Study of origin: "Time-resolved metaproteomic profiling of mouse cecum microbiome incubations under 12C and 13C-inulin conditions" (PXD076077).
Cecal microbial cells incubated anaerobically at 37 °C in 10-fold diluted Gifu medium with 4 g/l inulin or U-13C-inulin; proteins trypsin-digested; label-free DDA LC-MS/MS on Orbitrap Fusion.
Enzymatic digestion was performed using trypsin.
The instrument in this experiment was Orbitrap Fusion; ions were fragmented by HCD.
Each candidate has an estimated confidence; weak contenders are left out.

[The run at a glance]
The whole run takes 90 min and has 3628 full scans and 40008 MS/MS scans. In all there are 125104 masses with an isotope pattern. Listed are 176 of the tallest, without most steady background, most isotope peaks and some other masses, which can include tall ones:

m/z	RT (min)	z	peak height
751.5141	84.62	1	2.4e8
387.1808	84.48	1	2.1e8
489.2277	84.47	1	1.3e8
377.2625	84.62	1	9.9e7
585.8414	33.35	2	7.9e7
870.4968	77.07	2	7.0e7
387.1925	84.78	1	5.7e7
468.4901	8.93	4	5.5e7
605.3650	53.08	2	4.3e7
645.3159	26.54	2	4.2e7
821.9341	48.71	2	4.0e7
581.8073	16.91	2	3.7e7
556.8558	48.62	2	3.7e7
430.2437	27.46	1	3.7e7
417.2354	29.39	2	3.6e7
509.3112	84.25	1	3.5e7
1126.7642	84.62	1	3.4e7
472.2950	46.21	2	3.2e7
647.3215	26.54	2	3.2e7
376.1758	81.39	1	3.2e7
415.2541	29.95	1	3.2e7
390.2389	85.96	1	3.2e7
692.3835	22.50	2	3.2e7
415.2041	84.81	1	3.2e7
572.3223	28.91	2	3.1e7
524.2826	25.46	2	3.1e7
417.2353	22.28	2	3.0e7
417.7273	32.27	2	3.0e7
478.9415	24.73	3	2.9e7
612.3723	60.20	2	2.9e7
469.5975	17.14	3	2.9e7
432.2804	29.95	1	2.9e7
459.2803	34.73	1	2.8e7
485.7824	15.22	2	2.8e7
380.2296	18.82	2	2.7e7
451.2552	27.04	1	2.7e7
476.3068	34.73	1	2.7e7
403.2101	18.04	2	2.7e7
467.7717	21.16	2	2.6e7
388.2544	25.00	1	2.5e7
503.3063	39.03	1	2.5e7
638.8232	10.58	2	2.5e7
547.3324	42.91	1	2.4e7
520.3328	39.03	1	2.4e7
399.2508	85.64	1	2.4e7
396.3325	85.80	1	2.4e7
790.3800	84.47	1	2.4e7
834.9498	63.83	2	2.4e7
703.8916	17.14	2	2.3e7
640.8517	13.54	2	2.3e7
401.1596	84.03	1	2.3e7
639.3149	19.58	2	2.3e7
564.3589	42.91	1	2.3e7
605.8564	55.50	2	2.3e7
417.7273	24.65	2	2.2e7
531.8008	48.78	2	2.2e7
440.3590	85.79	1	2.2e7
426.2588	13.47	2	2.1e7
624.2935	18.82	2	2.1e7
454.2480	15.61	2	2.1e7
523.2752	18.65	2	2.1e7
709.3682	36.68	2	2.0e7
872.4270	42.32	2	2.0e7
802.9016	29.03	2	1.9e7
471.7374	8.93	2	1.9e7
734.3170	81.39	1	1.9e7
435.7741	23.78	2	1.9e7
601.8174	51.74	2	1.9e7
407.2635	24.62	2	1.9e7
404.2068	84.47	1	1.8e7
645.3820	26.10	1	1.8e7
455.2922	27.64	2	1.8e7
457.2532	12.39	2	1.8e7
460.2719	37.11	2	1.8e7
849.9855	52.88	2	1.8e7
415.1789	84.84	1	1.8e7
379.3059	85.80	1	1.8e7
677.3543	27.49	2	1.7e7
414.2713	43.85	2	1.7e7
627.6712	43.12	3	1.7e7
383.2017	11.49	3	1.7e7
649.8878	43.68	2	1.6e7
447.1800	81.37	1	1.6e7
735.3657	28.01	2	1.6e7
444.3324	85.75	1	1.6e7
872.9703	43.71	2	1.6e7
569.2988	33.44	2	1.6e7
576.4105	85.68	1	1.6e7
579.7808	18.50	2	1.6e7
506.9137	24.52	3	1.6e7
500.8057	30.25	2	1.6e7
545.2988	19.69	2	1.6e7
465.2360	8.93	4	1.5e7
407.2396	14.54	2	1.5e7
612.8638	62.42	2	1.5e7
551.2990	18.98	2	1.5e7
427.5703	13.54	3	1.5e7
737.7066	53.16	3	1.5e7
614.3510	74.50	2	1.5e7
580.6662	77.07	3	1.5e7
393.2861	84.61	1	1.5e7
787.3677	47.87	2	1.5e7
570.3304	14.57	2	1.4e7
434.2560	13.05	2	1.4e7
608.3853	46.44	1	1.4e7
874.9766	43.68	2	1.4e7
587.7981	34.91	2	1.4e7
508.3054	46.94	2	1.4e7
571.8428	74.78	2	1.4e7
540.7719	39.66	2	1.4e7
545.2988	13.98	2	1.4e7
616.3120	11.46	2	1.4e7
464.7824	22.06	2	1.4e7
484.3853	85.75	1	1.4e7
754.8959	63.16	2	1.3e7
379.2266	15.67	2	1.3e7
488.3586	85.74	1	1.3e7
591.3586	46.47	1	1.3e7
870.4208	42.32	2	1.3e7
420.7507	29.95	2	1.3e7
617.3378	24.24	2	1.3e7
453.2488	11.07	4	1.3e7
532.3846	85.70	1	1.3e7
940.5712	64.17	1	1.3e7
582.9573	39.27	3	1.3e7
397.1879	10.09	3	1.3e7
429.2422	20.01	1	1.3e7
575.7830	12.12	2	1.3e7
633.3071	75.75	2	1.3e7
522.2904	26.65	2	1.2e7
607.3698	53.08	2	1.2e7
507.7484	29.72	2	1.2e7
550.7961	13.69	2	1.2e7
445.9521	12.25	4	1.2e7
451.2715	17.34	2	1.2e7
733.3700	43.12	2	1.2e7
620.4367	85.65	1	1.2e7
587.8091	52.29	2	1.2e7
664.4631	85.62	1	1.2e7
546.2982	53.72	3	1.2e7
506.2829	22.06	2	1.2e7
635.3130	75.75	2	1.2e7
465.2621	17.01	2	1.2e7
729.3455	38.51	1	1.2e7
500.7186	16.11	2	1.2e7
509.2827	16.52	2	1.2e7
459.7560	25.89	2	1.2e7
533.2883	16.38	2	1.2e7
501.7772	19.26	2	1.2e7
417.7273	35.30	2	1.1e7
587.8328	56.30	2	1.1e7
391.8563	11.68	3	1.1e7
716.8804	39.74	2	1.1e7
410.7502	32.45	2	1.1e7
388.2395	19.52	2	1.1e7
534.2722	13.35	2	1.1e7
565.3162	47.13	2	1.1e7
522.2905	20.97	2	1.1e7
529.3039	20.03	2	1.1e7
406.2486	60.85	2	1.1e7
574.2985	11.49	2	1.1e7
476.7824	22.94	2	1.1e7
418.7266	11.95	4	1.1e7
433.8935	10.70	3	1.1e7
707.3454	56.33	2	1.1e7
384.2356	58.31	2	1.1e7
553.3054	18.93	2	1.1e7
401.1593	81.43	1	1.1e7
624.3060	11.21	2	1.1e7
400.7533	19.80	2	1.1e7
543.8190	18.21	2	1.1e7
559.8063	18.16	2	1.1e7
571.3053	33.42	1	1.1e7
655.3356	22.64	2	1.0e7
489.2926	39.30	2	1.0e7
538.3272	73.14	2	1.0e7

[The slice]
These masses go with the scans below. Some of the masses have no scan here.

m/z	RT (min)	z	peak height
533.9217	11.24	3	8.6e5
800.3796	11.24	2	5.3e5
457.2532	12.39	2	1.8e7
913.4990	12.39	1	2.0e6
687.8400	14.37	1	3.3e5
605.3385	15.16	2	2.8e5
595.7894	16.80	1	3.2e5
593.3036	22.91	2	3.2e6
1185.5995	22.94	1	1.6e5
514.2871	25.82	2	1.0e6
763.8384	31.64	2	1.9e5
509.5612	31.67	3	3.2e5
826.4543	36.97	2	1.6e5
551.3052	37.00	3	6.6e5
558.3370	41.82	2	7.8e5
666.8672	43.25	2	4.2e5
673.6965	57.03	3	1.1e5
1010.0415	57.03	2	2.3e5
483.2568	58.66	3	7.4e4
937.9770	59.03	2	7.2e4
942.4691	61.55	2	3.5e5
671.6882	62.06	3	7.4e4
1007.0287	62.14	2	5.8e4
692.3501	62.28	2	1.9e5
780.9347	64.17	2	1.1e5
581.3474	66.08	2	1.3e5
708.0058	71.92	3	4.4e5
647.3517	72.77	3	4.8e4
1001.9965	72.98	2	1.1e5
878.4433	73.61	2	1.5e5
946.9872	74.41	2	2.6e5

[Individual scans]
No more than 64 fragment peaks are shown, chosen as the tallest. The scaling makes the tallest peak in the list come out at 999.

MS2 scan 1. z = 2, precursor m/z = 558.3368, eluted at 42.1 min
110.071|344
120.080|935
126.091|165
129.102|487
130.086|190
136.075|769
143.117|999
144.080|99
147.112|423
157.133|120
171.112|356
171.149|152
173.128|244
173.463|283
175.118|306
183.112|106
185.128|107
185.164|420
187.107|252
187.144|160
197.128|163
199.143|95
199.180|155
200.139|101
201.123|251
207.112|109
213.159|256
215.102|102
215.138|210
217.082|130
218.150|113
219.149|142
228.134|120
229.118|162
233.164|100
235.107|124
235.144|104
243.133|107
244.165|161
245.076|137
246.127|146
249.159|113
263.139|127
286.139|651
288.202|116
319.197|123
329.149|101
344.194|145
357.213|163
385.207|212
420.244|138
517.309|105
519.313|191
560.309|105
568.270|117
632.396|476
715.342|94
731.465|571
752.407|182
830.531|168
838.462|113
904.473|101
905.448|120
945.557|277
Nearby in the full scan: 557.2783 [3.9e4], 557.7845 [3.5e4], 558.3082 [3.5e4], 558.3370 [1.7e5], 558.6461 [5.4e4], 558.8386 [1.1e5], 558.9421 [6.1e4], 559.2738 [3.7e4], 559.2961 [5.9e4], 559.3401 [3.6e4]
Peak assignments: 143.117 (a2) | 286.139 (b3) | 731.465 (y7) | 129.102 (y1-H2O) | 632.396 (y6) | 147.112 (y1) | 171.112 (b2) | 945.557 (y9) | 201.123 (y2-NH3) | 385.207 (b4) | 519.313 (y5) | 130.086 (y1-NH3) | 830.531 (y8) | 357.213 (a4) | 420.244 (y4) | 319.197 (y3) | 218.150 (y2) | 200.139 (y2-H2O)
Peptide matches: {"GLDVVIVTTAK": 0.99}

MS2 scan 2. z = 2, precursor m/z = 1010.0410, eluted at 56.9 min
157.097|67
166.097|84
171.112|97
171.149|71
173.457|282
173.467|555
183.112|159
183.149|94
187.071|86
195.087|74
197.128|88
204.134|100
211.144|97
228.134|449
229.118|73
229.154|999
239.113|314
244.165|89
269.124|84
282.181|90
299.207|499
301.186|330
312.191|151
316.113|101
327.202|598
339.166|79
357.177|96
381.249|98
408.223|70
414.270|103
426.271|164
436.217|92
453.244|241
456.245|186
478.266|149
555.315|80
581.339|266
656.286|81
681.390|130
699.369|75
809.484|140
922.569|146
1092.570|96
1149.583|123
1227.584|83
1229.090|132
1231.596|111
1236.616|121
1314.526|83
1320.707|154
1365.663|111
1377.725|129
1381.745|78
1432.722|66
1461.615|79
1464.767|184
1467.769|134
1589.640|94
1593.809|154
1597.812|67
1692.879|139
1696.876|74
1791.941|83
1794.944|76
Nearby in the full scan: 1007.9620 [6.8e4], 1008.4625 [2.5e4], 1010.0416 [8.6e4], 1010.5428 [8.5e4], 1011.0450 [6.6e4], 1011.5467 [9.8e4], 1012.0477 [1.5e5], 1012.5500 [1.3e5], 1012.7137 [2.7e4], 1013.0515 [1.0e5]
Peak assignments: 229.154 (y2) | 327.202 (b4) | 299.207 (a4) | 228.134 (b3) | 453.244 (internal PGNAL) | 1464.767 (y15) | 426.271 (b5) | 1320.707 (y13) | 1593.809 (y16) | 922.569 (y9) | 809.484 (y8) | 1692.879 (y17) | 681.390 (y7) | 1377.725 (y14) | 211.144 (y2-H2O) | 282.181 (internal ALP) | 269.124 (internal PGN) | 1791.941 (y18) | 555.315 (b6) | 699.369 (b8) | 157.097 (b2)
Peptide matches: {"VGAVVESGPDADIKPGNALPL": 0.99}

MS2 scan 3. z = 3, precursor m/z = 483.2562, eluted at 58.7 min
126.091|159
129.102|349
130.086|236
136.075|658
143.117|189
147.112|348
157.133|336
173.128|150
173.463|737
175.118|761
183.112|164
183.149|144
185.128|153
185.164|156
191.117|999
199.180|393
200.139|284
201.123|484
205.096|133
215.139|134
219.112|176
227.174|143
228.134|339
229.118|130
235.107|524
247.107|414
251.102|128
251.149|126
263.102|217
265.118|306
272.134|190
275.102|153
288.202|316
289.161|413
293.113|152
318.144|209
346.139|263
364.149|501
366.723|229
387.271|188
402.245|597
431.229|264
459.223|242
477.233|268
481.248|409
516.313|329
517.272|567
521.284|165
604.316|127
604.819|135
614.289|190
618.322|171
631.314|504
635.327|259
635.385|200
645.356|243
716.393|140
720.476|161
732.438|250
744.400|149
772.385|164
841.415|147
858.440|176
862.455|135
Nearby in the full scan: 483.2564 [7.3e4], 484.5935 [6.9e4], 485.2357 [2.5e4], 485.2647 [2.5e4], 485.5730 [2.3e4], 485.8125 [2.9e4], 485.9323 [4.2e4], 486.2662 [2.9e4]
Peak assignments: 175.118 (y1) | 136.075 (Y immonium) | 402.245 (y3) | 517.272 (y4) | 631.314 (y5) | 364.149 (b3) | 289.161 (y2) | 265.118 (a2) | 477.233 (b4) | 346.139 (b3-H2O) | 459.223 (b4-H2O) | 272.134 (y2-NH3) | 614.289 (y5-NH3) | 858.440 (y7) | 275.102 (b2-H2O) | 293.113 (b2) | 744.400 (y6) | 841.415 (y7-NH3)
Peptide matches: {"EYAIINLNDLNR": 0.99}

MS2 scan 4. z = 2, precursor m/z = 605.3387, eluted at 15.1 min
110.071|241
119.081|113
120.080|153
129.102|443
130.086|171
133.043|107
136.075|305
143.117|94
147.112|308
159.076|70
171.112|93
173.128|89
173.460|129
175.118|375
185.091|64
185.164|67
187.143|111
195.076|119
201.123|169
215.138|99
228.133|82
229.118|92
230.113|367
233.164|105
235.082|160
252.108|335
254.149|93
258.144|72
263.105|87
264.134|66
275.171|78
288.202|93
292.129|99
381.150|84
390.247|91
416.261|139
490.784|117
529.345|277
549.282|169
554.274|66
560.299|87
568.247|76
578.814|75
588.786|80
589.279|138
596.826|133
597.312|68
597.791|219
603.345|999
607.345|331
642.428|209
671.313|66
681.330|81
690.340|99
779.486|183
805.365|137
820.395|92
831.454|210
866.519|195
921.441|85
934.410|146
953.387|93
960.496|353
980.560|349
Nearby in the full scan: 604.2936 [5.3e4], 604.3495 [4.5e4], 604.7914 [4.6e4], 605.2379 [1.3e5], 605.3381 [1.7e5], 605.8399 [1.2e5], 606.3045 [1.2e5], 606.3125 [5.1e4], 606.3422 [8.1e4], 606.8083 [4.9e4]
Peak assignments: 175.118 (y1) | 230.113 (b2) | 980.560 (y8) | 529.345 (y4) | 110.071 (H immonium) | 642.428 (y5) | 866.519 (y7) | 779.486 (y6) | 416.261 (y3) | 596.826 (parent-NH3(2+)) | 490.784 (y8(2+)) | 288.202 (y2) | 390.247 (y6(2+)) | 681.330 (b6) | 568.247 (b5)
Peptide matches: {"TQNSHILQIR": 0.99}

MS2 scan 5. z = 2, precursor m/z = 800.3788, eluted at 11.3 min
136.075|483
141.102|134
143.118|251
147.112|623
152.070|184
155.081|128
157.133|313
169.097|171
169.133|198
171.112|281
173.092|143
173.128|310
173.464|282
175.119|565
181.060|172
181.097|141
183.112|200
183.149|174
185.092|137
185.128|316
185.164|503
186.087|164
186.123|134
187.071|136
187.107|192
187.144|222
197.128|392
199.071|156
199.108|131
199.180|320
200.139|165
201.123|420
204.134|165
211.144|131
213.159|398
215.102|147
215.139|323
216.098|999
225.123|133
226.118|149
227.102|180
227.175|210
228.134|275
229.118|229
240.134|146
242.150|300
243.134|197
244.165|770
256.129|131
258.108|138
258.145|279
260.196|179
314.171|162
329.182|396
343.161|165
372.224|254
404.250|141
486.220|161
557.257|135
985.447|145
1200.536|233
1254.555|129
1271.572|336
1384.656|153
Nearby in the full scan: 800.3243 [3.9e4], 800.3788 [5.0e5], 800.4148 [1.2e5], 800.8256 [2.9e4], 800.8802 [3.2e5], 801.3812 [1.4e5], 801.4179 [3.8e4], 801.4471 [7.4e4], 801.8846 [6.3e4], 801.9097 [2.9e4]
Peak assignments: 216.098 (b2) | 147.112 (y1) | 136.075 (Y immonium) | 329.182 (b3) | 1271.572 (y11) | 258.145 (y2-H2O) | 1200.536 (y10) | 199.071 (b2-NH3) | 1384.656 (y12) | 985.447 (y8) | 404.250 (y3) | 1254.555 (y11-NH3)
Peptide matches: {"SQIANTTSDYDKEK": 0.90}

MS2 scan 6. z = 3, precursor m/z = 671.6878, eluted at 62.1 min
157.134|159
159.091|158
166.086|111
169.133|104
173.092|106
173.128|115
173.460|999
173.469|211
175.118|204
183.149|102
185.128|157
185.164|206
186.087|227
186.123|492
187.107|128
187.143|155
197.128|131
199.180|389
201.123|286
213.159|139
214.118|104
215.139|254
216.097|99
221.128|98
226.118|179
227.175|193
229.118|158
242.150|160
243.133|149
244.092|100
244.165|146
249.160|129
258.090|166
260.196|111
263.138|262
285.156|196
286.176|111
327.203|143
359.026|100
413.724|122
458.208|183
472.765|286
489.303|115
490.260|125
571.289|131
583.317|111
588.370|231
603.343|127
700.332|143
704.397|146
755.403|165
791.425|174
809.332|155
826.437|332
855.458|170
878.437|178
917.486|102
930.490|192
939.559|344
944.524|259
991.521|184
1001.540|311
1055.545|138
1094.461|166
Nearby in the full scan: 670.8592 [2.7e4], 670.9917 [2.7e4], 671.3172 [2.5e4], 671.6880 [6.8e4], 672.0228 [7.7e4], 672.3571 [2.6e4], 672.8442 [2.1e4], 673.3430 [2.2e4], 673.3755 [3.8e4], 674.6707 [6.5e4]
Peak assignments: 186.123 (a2) | 1001.540 (y9) | 472.765 (y8(2+)) | 944.524 (y8) | 588.370 (y5) | 489.303 (y4) | 260.196 (y2) | 286.176 (y5-NH3(2+)) | 214.118 (b2)
Peptide matches: {"NVPC[Carbamidomethyl]TVIEVGPC[Carbamidomethyl]VVTQIK": 0.90}

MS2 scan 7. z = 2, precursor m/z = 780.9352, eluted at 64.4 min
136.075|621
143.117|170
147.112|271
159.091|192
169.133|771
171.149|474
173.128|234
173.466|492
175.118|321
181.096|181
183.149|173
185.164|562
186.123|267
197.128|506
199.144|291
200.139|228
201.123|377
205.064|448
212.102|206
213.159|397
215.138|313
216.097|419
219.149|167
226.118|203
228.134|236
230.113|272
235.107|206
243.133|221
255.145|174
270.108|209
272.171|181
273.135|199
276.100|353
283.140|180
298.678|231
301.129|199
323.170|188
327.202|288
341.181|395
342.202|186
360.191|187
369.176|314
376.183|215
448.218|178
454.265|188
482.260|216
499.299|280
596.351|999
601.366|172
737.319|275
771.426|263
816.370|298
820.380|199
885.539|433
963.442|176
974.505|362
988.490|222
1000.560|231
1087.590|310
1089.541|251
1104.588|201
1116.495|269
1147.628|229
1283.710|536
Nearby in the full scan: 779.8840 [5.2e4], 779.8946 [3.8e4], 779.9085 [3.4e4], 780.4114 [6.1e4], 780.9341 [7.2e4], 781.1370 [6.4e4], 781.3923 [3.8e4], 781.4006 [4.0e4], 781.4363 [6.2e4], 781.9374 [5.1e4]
Peak assignments: 171.149 (a2) | 885.539 (y9) | 199.144 (b2) | 147.112 (y1) | 1000.560 (y10) | 1147.628 (y11) | 360.191 (y4-H2O)
Peptide matches: {"VVSQFDPAIILSGSK": 0.90}

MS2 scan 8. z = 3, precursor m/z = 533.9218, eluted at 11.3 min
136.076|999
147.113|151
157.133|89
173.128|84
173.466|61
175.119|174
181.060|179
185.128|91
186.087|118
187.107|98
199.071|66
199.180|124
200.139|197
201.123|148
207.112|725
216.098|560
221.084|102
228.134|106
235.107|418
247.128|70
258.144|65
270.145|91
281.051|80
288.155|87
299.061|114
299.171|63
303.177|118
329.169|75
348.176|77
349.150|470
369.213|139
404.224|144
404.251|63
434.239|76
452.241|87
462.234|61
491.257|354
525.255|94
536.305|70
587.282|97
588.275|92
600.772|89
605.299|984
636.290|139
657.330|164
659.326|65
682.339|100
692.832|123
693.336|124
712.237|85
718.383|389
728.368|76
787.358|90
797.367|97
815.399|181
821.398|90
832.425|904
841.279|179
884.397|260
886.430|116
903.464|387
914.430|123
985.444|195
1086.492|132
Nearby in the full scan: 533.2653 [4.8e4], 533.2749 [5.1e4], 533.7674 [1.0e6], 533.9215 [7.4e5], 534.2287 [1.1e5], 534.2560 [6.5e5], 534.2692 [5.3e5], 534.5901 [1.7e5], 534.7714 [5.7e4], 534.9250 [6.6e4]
Same neutral mass as scan 5, in a different charge state and at about the same time. Shared peaks include scan 5's b2, y1, y3 and y8.
Peak assignments: 136.076 (Y immonium) | 216.098 (b2) | 884.397 (y7) | 985.444 (y8) | 147.113 (y1) | 636.290 (y11(2+)) | 1086.492 (y9) | 693.336 (y12(2+)+i) | 692.832 (y12(2+)) | 682.339 (y5) | 797.367 (y6) | 600.772 (y10(2+)) | 199.071 (b2-NH3) | 258.144 (y2-H2O) | 299.171 (internal IAN) | 404.251 (y3)
Peptide matches: {"SQIANTTSDYDKEK": 0.99}

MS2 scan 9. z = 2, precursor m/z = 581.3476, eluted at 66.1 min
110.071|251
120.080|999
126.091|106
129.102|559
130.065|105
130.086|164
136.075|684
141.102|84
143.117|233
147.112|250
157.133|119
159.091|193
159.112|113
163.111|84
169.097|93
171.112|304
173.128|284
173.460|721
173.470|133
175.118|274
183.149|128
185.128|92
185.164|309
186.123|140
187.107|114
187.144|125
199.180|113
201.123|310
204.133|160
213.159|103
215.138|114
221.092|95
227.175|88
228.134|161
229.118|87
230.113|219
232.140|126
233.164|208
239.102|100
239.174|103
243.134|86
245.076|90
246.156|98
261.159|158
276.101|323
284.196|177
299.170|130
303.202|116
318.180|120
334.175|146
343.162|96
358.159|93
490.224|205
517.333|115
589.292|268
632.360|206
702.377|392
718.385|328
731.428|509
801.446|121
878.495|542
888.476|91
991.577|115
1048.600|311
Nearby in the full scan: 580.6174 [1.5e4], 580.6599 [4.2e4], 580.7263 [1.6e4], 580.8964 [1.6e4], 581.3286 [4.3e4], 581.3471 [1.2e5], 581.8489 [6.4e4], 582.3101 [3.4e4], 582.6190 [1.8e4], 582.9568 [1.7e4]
Peak assignments: 120.080 (F immonium) | 129.102 (y1-H2O) | 878.495 (y8) | 731.428 (y7) | 1048.600 (y10) | 171.112 (b2) | 147.112 (y1) | 143.117 (a2) | 632.360 (y6) | 284.196 (b3) | 130.086 (y1-NH3) | 204.133 (y2) | 186.123 (y2-H2O) | 318.180 (internal GLF) | 303.202 (y3) | 517.333 (y5) | 991.577 (y9) | 187.107 (y2-NH3)
Peptide matches: {"IGLFVDTLVGK": 0.99}

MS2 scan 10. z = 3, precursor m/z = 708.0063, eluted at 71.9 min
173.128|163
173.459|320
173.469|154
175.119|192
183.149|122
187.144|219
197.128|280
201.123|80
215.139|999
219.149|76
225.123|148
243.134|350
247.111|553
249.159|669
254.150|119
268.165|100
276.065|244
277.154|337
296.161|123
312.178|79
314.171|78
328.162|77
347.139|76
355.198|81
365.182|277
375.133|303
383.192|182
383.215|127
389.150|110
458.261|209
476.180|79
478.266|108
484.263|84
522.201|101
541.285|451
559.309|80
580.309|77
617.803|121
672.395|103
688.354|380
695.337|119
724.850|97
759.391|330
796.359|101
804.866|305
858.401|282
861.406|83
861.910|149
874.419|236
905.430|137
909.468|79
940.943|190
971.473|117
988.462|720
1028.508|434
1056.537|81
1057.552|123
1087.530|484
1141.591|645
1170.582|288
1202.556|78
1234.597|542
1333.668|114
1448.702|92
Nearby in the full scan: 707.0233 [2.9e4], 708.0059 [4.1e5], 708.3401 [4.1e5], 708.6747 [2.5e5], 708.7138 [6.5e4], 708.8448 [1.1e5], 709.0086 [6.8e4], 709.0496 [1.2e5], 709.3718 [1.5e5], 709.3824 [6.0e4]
Peak assignments: 215.139 (a2) | 988.462 (y9) | 1234.597 (y11) | 1087.530 (y10) | 541.285 (y5) | 688.354 (y6) | 243.134 (b2) | 759.391 (y7) | 804.866 (y14(2+)) | 375.133 (internal C[Carbamidomethyl]DV) | 276.065 (internal C[Carbamidomethyl]D) | 874.419 (y8) | 175.119 (y1) | 383.192 (b4-H2O) | 173.128 (internal SL-CO) | 861.910 (y15(2+)+i) | 225.123 (b2-H2O) | 383.215 (y3) | 296.161 (b3-H2O) | 617.803 (y11(2+)) | 1333.668 (y12) | 389.150 (internal LC[Carbamidomethyl]D) | 522.201 (internal C[Carbamidomethyl]DVF) | 796.359 (y14-NH3(2+)) | 724.850 (y13(2+)) | 1448.702 (y13) | 484.263 (y4) | 861.406 (y15(2+)) | 201.123 (internal SL) | 476.180 (internal SLC[Carbamidomethyl]D) | 312.178 (y2) | 314.171 (b3)
Peptide matches: {"ELASLC[Carbamidomethyl]DVFVNDAFGTAHR": 0.99}

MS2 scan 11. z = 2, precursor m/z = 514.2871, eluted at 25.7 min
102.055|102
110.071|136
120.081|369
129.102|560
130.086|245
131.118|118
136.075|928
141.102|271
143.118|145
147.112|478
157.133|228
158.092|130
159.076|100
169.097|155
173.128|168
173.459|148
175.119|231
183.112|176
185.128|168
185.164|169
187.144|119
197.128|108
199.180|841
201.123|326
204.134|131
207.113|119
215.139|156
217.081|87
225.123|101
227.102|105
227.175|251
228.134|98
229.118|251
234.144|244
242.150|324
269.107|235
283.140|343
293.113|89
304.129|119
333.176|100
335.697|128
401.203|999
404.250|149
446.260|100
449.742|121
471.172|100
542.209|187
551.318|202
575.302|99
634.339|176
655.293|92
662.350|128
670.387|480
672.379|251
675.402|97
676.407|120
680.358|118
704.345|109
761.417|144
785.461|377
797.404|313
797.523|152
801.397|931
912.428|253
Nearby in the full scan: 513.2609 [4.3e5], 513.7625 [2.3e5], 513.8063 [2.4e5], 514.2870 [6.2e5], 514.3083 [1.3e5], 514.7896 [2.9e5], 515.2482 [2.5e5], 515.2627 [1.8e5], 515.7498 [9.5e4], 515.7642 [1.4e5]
Peak assignments: 401.203 (y7(2+)) | 801.397 (y7) | 199.180 (a2) | 129.102 (y1-H2O) | 147.112 (y1) | 227.175 (b2) | 130.086 (y1-NH3) | 542.209 (internal PEEDA) | 704.345 (y6) | 102.055 (E immonium) | 471.172 (internal PEED) | 446.260 (y4) | 575.302 (y5) | 655.293 (internal PEEDAI)
Peptide matches: {"IIPEEDAIK": 0.99}

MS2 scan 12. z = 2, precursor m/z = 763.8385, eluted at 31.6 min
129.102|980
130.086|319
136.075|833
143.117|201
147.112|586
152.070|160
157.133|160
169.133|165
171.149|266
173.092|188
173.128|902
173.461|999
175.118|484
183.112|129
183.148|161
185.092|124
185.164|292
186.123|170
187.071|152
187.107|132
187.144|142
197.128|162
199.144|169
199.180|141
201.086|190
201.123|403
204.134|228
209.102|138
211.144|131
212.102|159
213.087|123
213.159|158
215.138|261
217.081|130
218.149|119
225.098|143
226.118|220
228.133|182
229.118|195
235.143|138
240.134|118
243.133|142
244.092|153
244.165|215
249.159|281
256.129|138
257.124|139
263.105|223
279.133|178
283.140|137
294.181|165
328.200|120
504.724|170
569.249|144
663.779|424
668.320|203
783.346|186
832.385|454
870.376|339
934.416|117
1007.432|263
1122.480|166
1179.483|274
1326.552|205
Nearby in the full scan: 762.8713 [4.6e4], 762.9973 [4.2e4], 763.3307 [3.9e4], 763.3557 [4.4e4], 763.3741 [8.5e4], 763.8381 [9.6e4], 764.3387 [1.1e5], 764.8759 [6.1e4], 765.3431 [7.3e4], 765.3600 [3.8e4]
Peak assignments: 173.128 (a2) | 136.075 (Y immonium) | 175.118 (y1) | 663.779 (y11(2+)) | 201.123 (b2) | 870.376 (y7) | 1179.483 (y10) | 1007.432 (y8) | 1326.552 (y11) | 668.320 (y5) | 783.346 (y6) | 569.249 (y4) | 183.112 (b2-H2O)
Peptide matches: {"SIFGDHSDVYAC[Carbamidomethyl]R": 0.99}

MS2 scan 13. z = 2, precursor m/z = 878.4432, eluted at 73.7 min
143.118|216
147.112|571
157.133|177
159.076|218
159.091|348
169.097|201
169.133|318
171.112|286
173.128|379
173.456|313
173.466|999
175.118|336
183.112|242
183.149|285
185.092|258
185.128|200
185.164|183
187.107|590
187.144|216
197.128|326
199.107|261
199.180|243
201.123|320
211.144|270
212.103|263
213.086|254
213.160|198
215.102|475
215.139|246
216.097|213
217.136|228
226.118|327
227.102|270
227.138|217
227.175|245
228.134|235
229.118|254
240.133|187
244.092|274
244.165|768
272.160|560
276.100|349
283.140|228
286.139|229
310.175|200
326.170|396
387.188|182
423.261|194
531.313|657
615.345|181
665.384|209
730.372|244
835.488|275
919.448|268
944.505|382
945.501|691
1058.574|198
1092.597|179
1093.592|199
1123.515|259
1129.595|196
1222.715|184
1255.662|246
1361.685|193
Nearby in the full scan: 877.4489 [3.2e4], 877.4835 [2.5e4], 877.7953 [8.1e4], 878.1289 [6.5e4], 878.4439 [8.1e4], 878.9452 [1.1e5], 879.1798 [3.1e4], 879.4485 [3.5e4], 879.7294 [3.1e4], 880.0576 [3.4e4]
Peak assignments: 187.107 (a2) | 147.112 (y1) | 215.102 (b2) | 835.488 (y7) | 1255.662 (y10) | 286.139 (b3) | 665.384 (y5) | 310.175 (y2) | 1093.592 (y9+i) | 423.261 (y3) | 387.188 (b4) | 1092.597 (y9)
Peptide matches: {"DVATNYEQGLLELYK": 0.99}

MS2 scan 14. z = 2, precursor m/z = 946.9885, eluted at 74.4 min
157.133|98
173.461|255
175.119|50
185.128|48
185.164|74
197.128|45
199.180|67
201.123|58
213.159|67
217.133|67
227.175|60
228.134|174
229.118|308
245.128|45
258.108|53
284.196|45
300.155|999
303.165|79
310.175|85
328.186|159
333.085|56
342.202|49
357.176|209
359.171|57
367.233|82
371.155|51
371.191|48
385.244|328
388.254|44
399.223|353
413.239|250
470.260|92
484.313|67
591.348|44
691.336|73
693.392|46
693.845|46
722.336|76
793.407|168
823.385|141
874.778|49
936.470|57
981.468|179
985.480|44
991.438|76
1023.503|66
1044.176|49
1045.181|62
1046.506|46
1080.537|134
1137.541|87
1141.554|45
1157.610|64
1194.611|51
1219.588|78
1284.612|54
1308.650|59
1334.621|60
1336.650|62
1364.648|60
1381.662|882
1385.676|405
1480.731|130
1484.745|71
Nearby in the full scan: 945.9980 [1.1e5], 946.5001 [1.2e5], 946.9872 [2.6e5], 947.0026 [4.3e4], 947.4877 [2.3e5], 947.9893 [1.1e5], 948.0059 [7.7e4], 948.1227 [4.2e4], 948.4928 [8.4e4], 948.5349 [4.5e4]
Peak assignments: 300.155 (b3) | 1381.662 (y12) | 399.223 (internal DAIV) | 385.244 (a4) | 229.118 (b2) | 413.239 (b4) | 823.385 (y7) | 1480.731 (y13) | 157.133 (internal AI-CO) | 1137.541 (y10) | 722.336 (y6) | 185.164 (internal IV-CO) | 691.336 (y12(2+)) | 213.159 (internal IV) | 217.133 (internal PF-CO) | 1023.503 (y9) | 1364.648 (y12-NH3) | 201.123 (a2) | 359.171 (internal PFN) | 936.470 (y8) | 1284.612 (y11) | 185.128 (internal AI) | 284.196 (internal AIV) | 197.128 (internal VP) | 245.128 (internal PF) | 591.348 (b6-H2O)
Peptide matches: {"LDAIVPFNSLTSEDMLK": 0.99}

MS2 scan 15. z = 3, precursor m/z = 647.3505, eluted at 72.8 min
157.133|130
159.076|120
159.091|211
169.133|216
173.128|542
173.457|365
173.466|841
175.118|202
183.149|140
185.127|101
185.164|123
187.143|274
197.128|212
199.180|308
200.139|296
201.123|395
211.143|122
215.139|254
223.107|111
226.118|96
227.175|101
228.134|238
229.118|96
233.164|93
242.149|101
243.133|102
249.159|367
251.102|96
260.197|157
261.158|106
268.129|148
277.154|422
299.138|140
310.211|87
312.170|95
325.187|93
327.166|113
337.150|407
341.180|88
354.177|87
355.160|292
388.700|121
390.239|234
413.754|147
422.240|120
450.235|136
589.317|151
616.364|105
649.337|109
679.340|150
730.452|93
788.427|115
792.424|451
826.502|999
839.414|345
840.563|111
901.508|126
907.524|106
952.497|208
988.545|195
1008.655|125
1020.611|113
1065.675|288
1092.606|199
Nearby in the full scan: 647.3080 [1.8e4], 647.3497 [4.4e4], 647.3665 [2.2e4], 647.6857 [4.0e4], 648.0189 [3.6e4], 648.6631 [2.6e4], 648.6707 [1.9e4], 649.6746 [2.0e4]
Peak assignments: 792.424 (b7) | 839.414 (y7) | 952.497 (y8) | 988.545 (b9) | 260.197 (y2) | 589.317 (y5) | 679.340 (b6) | 157.133 (a2) | 185.127 (b2) | 226.118 (b4(2+))
Peptide matches: {"IAEHLDLPVISYAEELK": 0.90}

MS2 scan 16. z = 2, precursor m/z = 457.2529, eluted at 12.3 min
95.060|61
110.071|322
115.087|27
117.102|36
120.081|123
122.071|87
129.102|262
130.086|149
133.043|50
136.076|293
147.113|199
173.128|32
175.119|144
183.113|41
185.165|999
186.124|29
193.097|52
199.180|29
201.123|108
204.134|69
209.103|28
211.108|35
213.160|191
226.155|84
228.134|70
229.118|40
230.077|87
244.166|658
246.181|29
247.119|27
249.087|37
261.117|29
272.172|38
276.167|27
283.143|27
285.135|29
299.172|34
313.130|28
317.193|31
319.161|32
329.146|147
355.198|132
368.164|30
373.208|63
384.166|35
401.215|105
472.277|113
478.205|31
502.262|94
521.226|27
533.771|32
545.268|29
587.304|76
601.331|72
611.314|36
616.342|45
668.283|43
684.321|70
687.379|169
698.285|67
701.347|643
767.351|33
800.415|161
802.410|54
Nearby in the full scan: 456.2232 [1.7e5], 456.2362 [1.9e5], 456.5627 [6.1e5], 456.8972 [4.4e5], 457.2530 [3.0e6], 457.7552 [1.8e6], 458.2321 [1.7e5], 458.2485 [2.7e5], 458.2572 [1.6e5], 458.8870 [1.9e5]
Peak assignments: 185.165 (a2) | 244.166 (y2) | 701.347 (y6) | 129.102 (y1-H2O) | 147.113 (y1) | 213.160 (b2) | 800.415 (y7) | 130.086 (y1-NH3) | 329.146 (internal VND) | 355.198 (y3-H2O) | 472.277 (y4) | 201.123 (internal VE-CO) | 230.077 (internal ND) | 226.155 (y2-H2O) | 587.304 (y5) | 684.321 (y6-NH3) | 373.208 (y3) | 229.118 (internal VE) | 211.108 (internal VE-H2O)
Peptide matches: {"IVNDVEPK": 0.99}

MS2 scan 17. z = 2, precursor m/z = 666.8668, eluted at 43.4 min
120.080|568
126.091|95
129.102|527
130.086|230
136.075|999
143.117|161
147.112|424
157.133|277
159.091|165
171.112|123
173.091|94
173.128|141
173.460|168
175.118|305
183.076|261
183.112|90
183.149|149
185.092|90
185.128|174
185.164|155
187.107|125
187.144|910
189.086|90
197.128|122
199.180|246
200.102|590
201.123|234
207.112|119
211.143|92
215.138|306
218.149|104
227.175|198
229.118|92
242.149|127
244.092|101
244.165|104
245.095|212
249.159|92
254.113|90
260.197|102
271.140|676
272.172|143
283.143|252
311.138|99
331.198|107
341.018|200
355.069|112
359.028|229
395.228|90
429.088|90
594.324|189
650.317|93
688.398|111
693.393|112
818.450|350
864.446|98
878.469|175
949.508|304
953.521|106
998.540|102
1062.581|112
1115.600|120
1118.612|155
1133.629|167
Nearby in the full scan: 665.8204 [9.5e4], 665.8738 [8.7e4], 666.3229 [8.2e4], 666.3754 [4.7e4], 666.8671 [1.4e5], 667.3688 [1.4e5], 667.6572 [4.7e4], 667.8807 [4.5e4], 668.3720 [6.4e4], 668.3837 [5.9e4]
Peak assignments: 271.140 (b3) | 200.102 (b2) | 120.080 (F immonium) | 129.102 (y1-H2O) | 147.112 (y1) | 949.508 (y9) | 183.076 (b2-NH3) | 130.086 (y1-NH3) | 594.324 (y5) | 878.469 (y8) | 1133.629 (y11) | 242.149 (internal AVA) | 693.393 (y6) | 254.113 (b3-NH3) | 395.228 (y3)
Peptide matches: {"AQAIANAVAQTFK": 0.99}

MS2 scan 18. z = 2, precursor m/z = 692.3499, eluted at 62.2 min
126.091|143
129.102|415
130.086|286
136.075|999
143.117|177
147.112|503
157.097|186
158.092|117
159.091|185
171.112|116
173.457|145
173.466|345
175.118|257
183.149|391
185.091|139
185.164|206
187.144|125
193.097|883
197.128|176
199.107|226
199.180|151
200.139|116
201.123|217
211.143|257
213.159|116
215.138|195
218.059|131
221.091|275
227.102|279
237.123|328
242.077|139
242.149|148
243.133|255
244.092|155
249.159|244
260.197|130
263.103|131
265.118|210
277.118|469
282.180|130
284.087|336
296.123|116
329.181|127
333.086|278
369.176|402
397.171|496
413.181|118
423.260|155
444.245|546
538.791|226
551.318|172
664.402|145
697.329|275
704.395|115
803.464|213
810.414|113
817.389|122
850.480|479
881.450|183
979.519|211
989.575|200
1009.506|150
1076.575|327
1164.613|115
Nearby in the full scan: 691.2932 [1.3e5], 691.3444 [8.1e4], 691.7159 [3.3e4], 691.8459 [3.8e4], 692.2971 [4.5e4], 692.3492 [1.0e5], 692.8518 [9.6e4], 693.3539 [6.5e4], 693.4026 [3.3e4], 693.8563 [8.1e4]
Peak assignments: 136.075 (Y immonium) | 193.097 (a2) | 147.112 (y1) | 850.480 (y6) | 129.102 (y1-H2O) | 1076.575 (y8) | 130.086 (y1-NH3) | 221.091 (b2) | 538.791 (y8(2+)) | 979.519 (y7) | 159.091 (W immonium) | 551.318 (y4) | 423.260 (y3) | 664.402 (y5) | 260.197 (y2) | 817.389 (internal PEWIQY) | 413.181 (internal PEW)
Peptide matches: {"GYSPEWIQYIK": 0.99}

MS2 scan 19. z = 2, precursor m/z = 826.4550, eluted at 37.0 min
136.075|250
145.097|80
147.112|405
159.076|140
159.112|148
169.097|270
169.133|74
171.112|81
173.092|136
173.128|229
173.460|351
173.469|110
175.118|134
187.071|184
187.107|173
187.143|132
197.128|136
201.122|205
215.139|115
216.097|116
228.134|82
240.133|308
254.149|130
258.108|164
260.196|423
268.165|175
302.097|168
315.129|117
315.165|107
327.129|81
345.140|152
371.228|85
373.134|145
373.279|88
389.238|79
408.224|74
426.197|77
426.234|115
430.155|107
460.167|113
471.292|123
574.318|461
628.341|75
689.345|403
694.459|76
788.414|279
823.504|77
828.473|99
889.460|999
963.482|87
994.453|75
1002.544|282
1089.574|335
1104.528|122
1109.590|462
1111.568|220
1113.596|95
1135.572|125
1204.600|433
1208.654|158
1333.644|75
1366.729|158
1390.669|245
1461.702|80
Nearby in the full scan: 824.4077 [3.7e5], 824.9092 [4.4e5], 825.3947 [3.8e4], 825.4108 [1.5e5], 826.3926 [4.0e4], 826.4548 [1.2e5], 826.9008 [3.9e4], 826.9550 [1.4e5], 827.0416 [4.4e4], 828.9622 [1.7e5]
Peak assignments: 1109.590 (y10) | 260.196 (y2) | 147.112 (y1) | 268.165 (b3-H2O) | 1208.654 (y11) | 1366.729 (y13) | 173.092 (b2) | 426.234 (b5-H2O) | 373.279 (y3) | 145.097 (a2) | 823.504 (y7) | 694.459 (y6)
Peptide matches: {"ATIGTVGNDEHALIIK": 0.99}

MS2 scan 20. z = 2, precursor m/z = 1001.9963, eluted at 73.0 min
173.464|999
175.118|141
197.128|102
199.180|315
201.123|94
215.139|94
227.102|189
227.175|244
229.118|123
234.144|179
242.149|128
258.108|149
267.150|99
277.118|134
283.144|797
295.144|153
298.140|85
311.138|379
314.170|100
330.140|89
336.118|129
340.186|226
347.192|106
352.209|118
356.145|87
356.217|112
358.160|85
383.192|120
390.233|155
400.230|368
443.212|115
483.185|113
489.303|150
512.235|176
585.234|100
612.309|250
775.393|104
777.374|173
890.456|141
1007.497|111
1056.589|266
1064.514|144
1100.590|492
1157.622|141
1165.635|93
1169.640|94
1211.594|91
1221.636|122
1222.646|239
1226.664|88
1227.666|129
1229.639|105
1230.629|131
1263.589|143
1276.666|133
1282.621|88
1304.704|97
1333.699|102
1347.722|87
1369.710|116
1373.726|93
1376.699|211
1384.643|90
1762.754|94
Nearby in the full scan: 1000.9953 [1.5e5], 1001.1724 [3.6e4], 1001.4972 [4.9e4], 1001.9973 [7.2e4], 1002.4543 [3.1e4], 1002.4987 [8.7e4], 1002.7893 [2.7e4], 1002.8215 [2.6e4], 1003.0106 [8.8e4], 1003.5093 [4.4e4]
Peak assignments: 283.144 (a2) | 311.138 (b2) | 1056.589 (y10) | 234.144 (y2) | 390.233 (y4) | 489.303 (y5) | 1304.704 (y12)
Peptide matches: {"YFAGEEFTPEEVIVGVSK selected as M+2": 0.90}

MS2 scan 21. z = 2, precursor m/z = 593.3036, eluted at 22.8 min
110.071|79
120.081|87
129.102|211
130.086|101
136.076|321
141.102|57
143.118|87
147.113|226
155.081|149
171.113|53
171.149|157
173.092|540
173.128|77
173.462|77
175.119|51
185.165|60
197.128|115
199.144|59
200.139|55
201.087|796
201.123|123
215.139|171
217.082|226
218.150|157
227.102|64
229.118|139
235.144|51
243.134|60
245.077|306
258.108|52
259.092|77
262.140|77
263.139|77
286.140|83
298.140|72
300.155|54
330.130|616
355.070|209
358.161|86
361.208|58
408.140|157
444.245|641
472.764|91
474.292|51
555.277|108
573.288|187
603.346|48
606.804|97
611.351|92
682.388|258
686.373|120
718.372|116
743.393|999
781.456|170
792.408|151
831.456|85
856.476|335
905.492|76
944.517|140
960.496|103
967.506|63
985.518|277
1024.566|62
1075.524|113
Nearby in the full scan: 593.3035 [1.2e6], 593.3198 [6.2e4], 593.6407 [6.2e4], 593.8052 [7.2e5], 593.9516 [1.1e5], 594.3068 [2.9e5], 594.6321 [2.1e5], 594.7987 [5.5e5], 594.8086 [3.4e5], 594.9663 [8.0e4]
Peak assignments: 743.393 (y7) | 201.087 (b2) | 444.245 (y4) | 330.130 (b3) | 173.092 (a2) | 856.476 (y8) | 985.518 (y9) | 147.113 (y1) | 129.102 (y1-H2O) | 573.288 (y5) | 215.139 (internal EI-CO) | 218.150 (y2) | 201.123 (y2-NH3) | 686.373 (y6) | 555.277 (y5-H2O) | 130.086 (y1-NH3) | 143.118 (internal IG-CO) | 259.092 (internal EE) | 298.140 (internal PEA) | 227.102 (internal EP) | 967.506 (y9-H2O) | 243.134 (internal EI) | 200.139 (y2-H2O) | 300.155 (internal EIG) | 171.113 (internal IG)
Peptide matches: {"AEEIGLEPEAK": 0.99}

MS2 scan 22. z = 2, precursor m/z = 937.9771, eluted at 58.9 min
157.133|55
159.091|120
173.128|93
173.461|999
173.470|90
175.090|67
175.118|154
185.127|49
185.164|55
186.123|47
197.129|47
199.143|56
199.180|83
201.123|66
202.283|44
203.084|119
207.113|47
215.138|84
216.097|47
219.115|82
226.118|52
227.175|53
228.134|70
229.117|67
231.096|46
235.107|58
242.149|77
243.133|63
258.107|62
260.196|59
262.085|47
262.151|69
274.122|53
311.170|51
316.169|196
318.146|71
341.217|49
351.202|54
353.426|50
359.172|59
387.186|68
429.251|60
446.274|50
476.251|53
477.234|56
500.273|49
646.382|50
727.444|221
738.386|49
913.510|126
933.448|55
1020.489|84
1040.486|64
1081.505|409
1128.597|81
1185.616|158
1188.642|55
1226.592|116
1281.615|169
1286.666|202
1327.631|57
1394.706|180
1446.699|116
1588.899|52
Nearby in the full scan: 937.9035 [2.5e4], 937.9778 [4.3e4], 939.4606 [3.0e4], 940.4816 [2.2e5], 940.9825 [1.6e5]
Peak assignments: 727.444 (y7) | 1286.666 (y13) | 316.169 (b3) | 1185.616 (y12) | 175.118 (y1) | 913.510 (y9) | 203.084 (b2) | 1446.699 (y14) | 1128.597 (y11) | 262.151 (y2) | 175.090 (a2) | 429.251 (b4) | 446.274 (y4)
Peptide matches: {"AMILC[Carbamidomethyl]TGSQGEPLAALSR": 0.99}

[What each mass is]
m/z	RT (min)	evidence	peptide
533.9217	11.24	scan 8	SQIANTTSDYDKEK
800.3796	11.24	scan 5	SQIANTTSDYDKEK
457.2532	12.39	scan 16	IVNDVEPK
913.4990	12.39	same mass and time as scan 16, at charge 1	IVNDVEPK
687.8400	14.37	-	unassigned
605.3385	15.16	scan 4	TQNSHILQIR
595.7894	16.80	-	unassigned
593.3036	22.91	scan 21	AEEIGLEPEAK
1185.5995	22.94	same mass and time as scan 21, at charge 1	AEEIGLEPEAK
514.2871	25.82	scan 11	IIPEEDAIK
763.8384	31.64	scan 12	SIFGDHSDVYAC[Carbamidomethyl]R
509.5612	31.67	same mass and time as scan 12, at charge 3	SIFGDHSDVYAC[Carbamidomethyl]R
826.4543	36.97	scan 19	ATIGTVGNDEHALIIK
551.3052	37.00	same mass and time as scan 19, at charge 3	ATIGTVGNDEHALIIK
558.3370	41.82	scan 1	GLDVVIVTTAK
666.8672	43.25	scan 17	AQAIANAVAQTFK
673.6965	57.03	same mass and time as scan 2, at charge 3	VGAVVESGPDADIKPGNALPL
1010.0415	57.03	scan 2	VGAVVESGPDADIKPGNALPL
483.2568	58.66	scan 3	EYAIINLNDLNR
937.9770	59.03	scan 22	AMILC[Carbamidomethyl]TGSQGEPLAALSR
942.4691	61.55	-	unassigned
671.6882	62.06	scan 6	NVPC[Carbamidomethyl]TVIEVGPC[Carbamidomethyl]VVTQIK
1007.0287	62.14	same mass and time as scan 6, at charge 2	NVPC[Carbamidomethyl]TVIEVGPC[Carbamidomethyl]VVTQIK
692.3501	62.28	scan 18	GYSPEWIQYIK
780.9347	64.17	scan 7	VVSQFDPAIILSGSK
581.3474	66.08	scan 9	IGLFVDTLVGK
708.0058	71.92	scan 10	ELASLC[Carbamidomethyl]DVFVNDAFGTAHR
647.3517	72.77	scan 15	IAEHLDLPVISYAEELK
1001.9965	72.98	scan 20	YFAGEEFTPEEVIVGVSK selected as M+2
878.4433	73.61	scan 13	DVATNYEQGLLELYK
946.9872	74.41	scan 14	LDAIVPFNSLTSEDMLK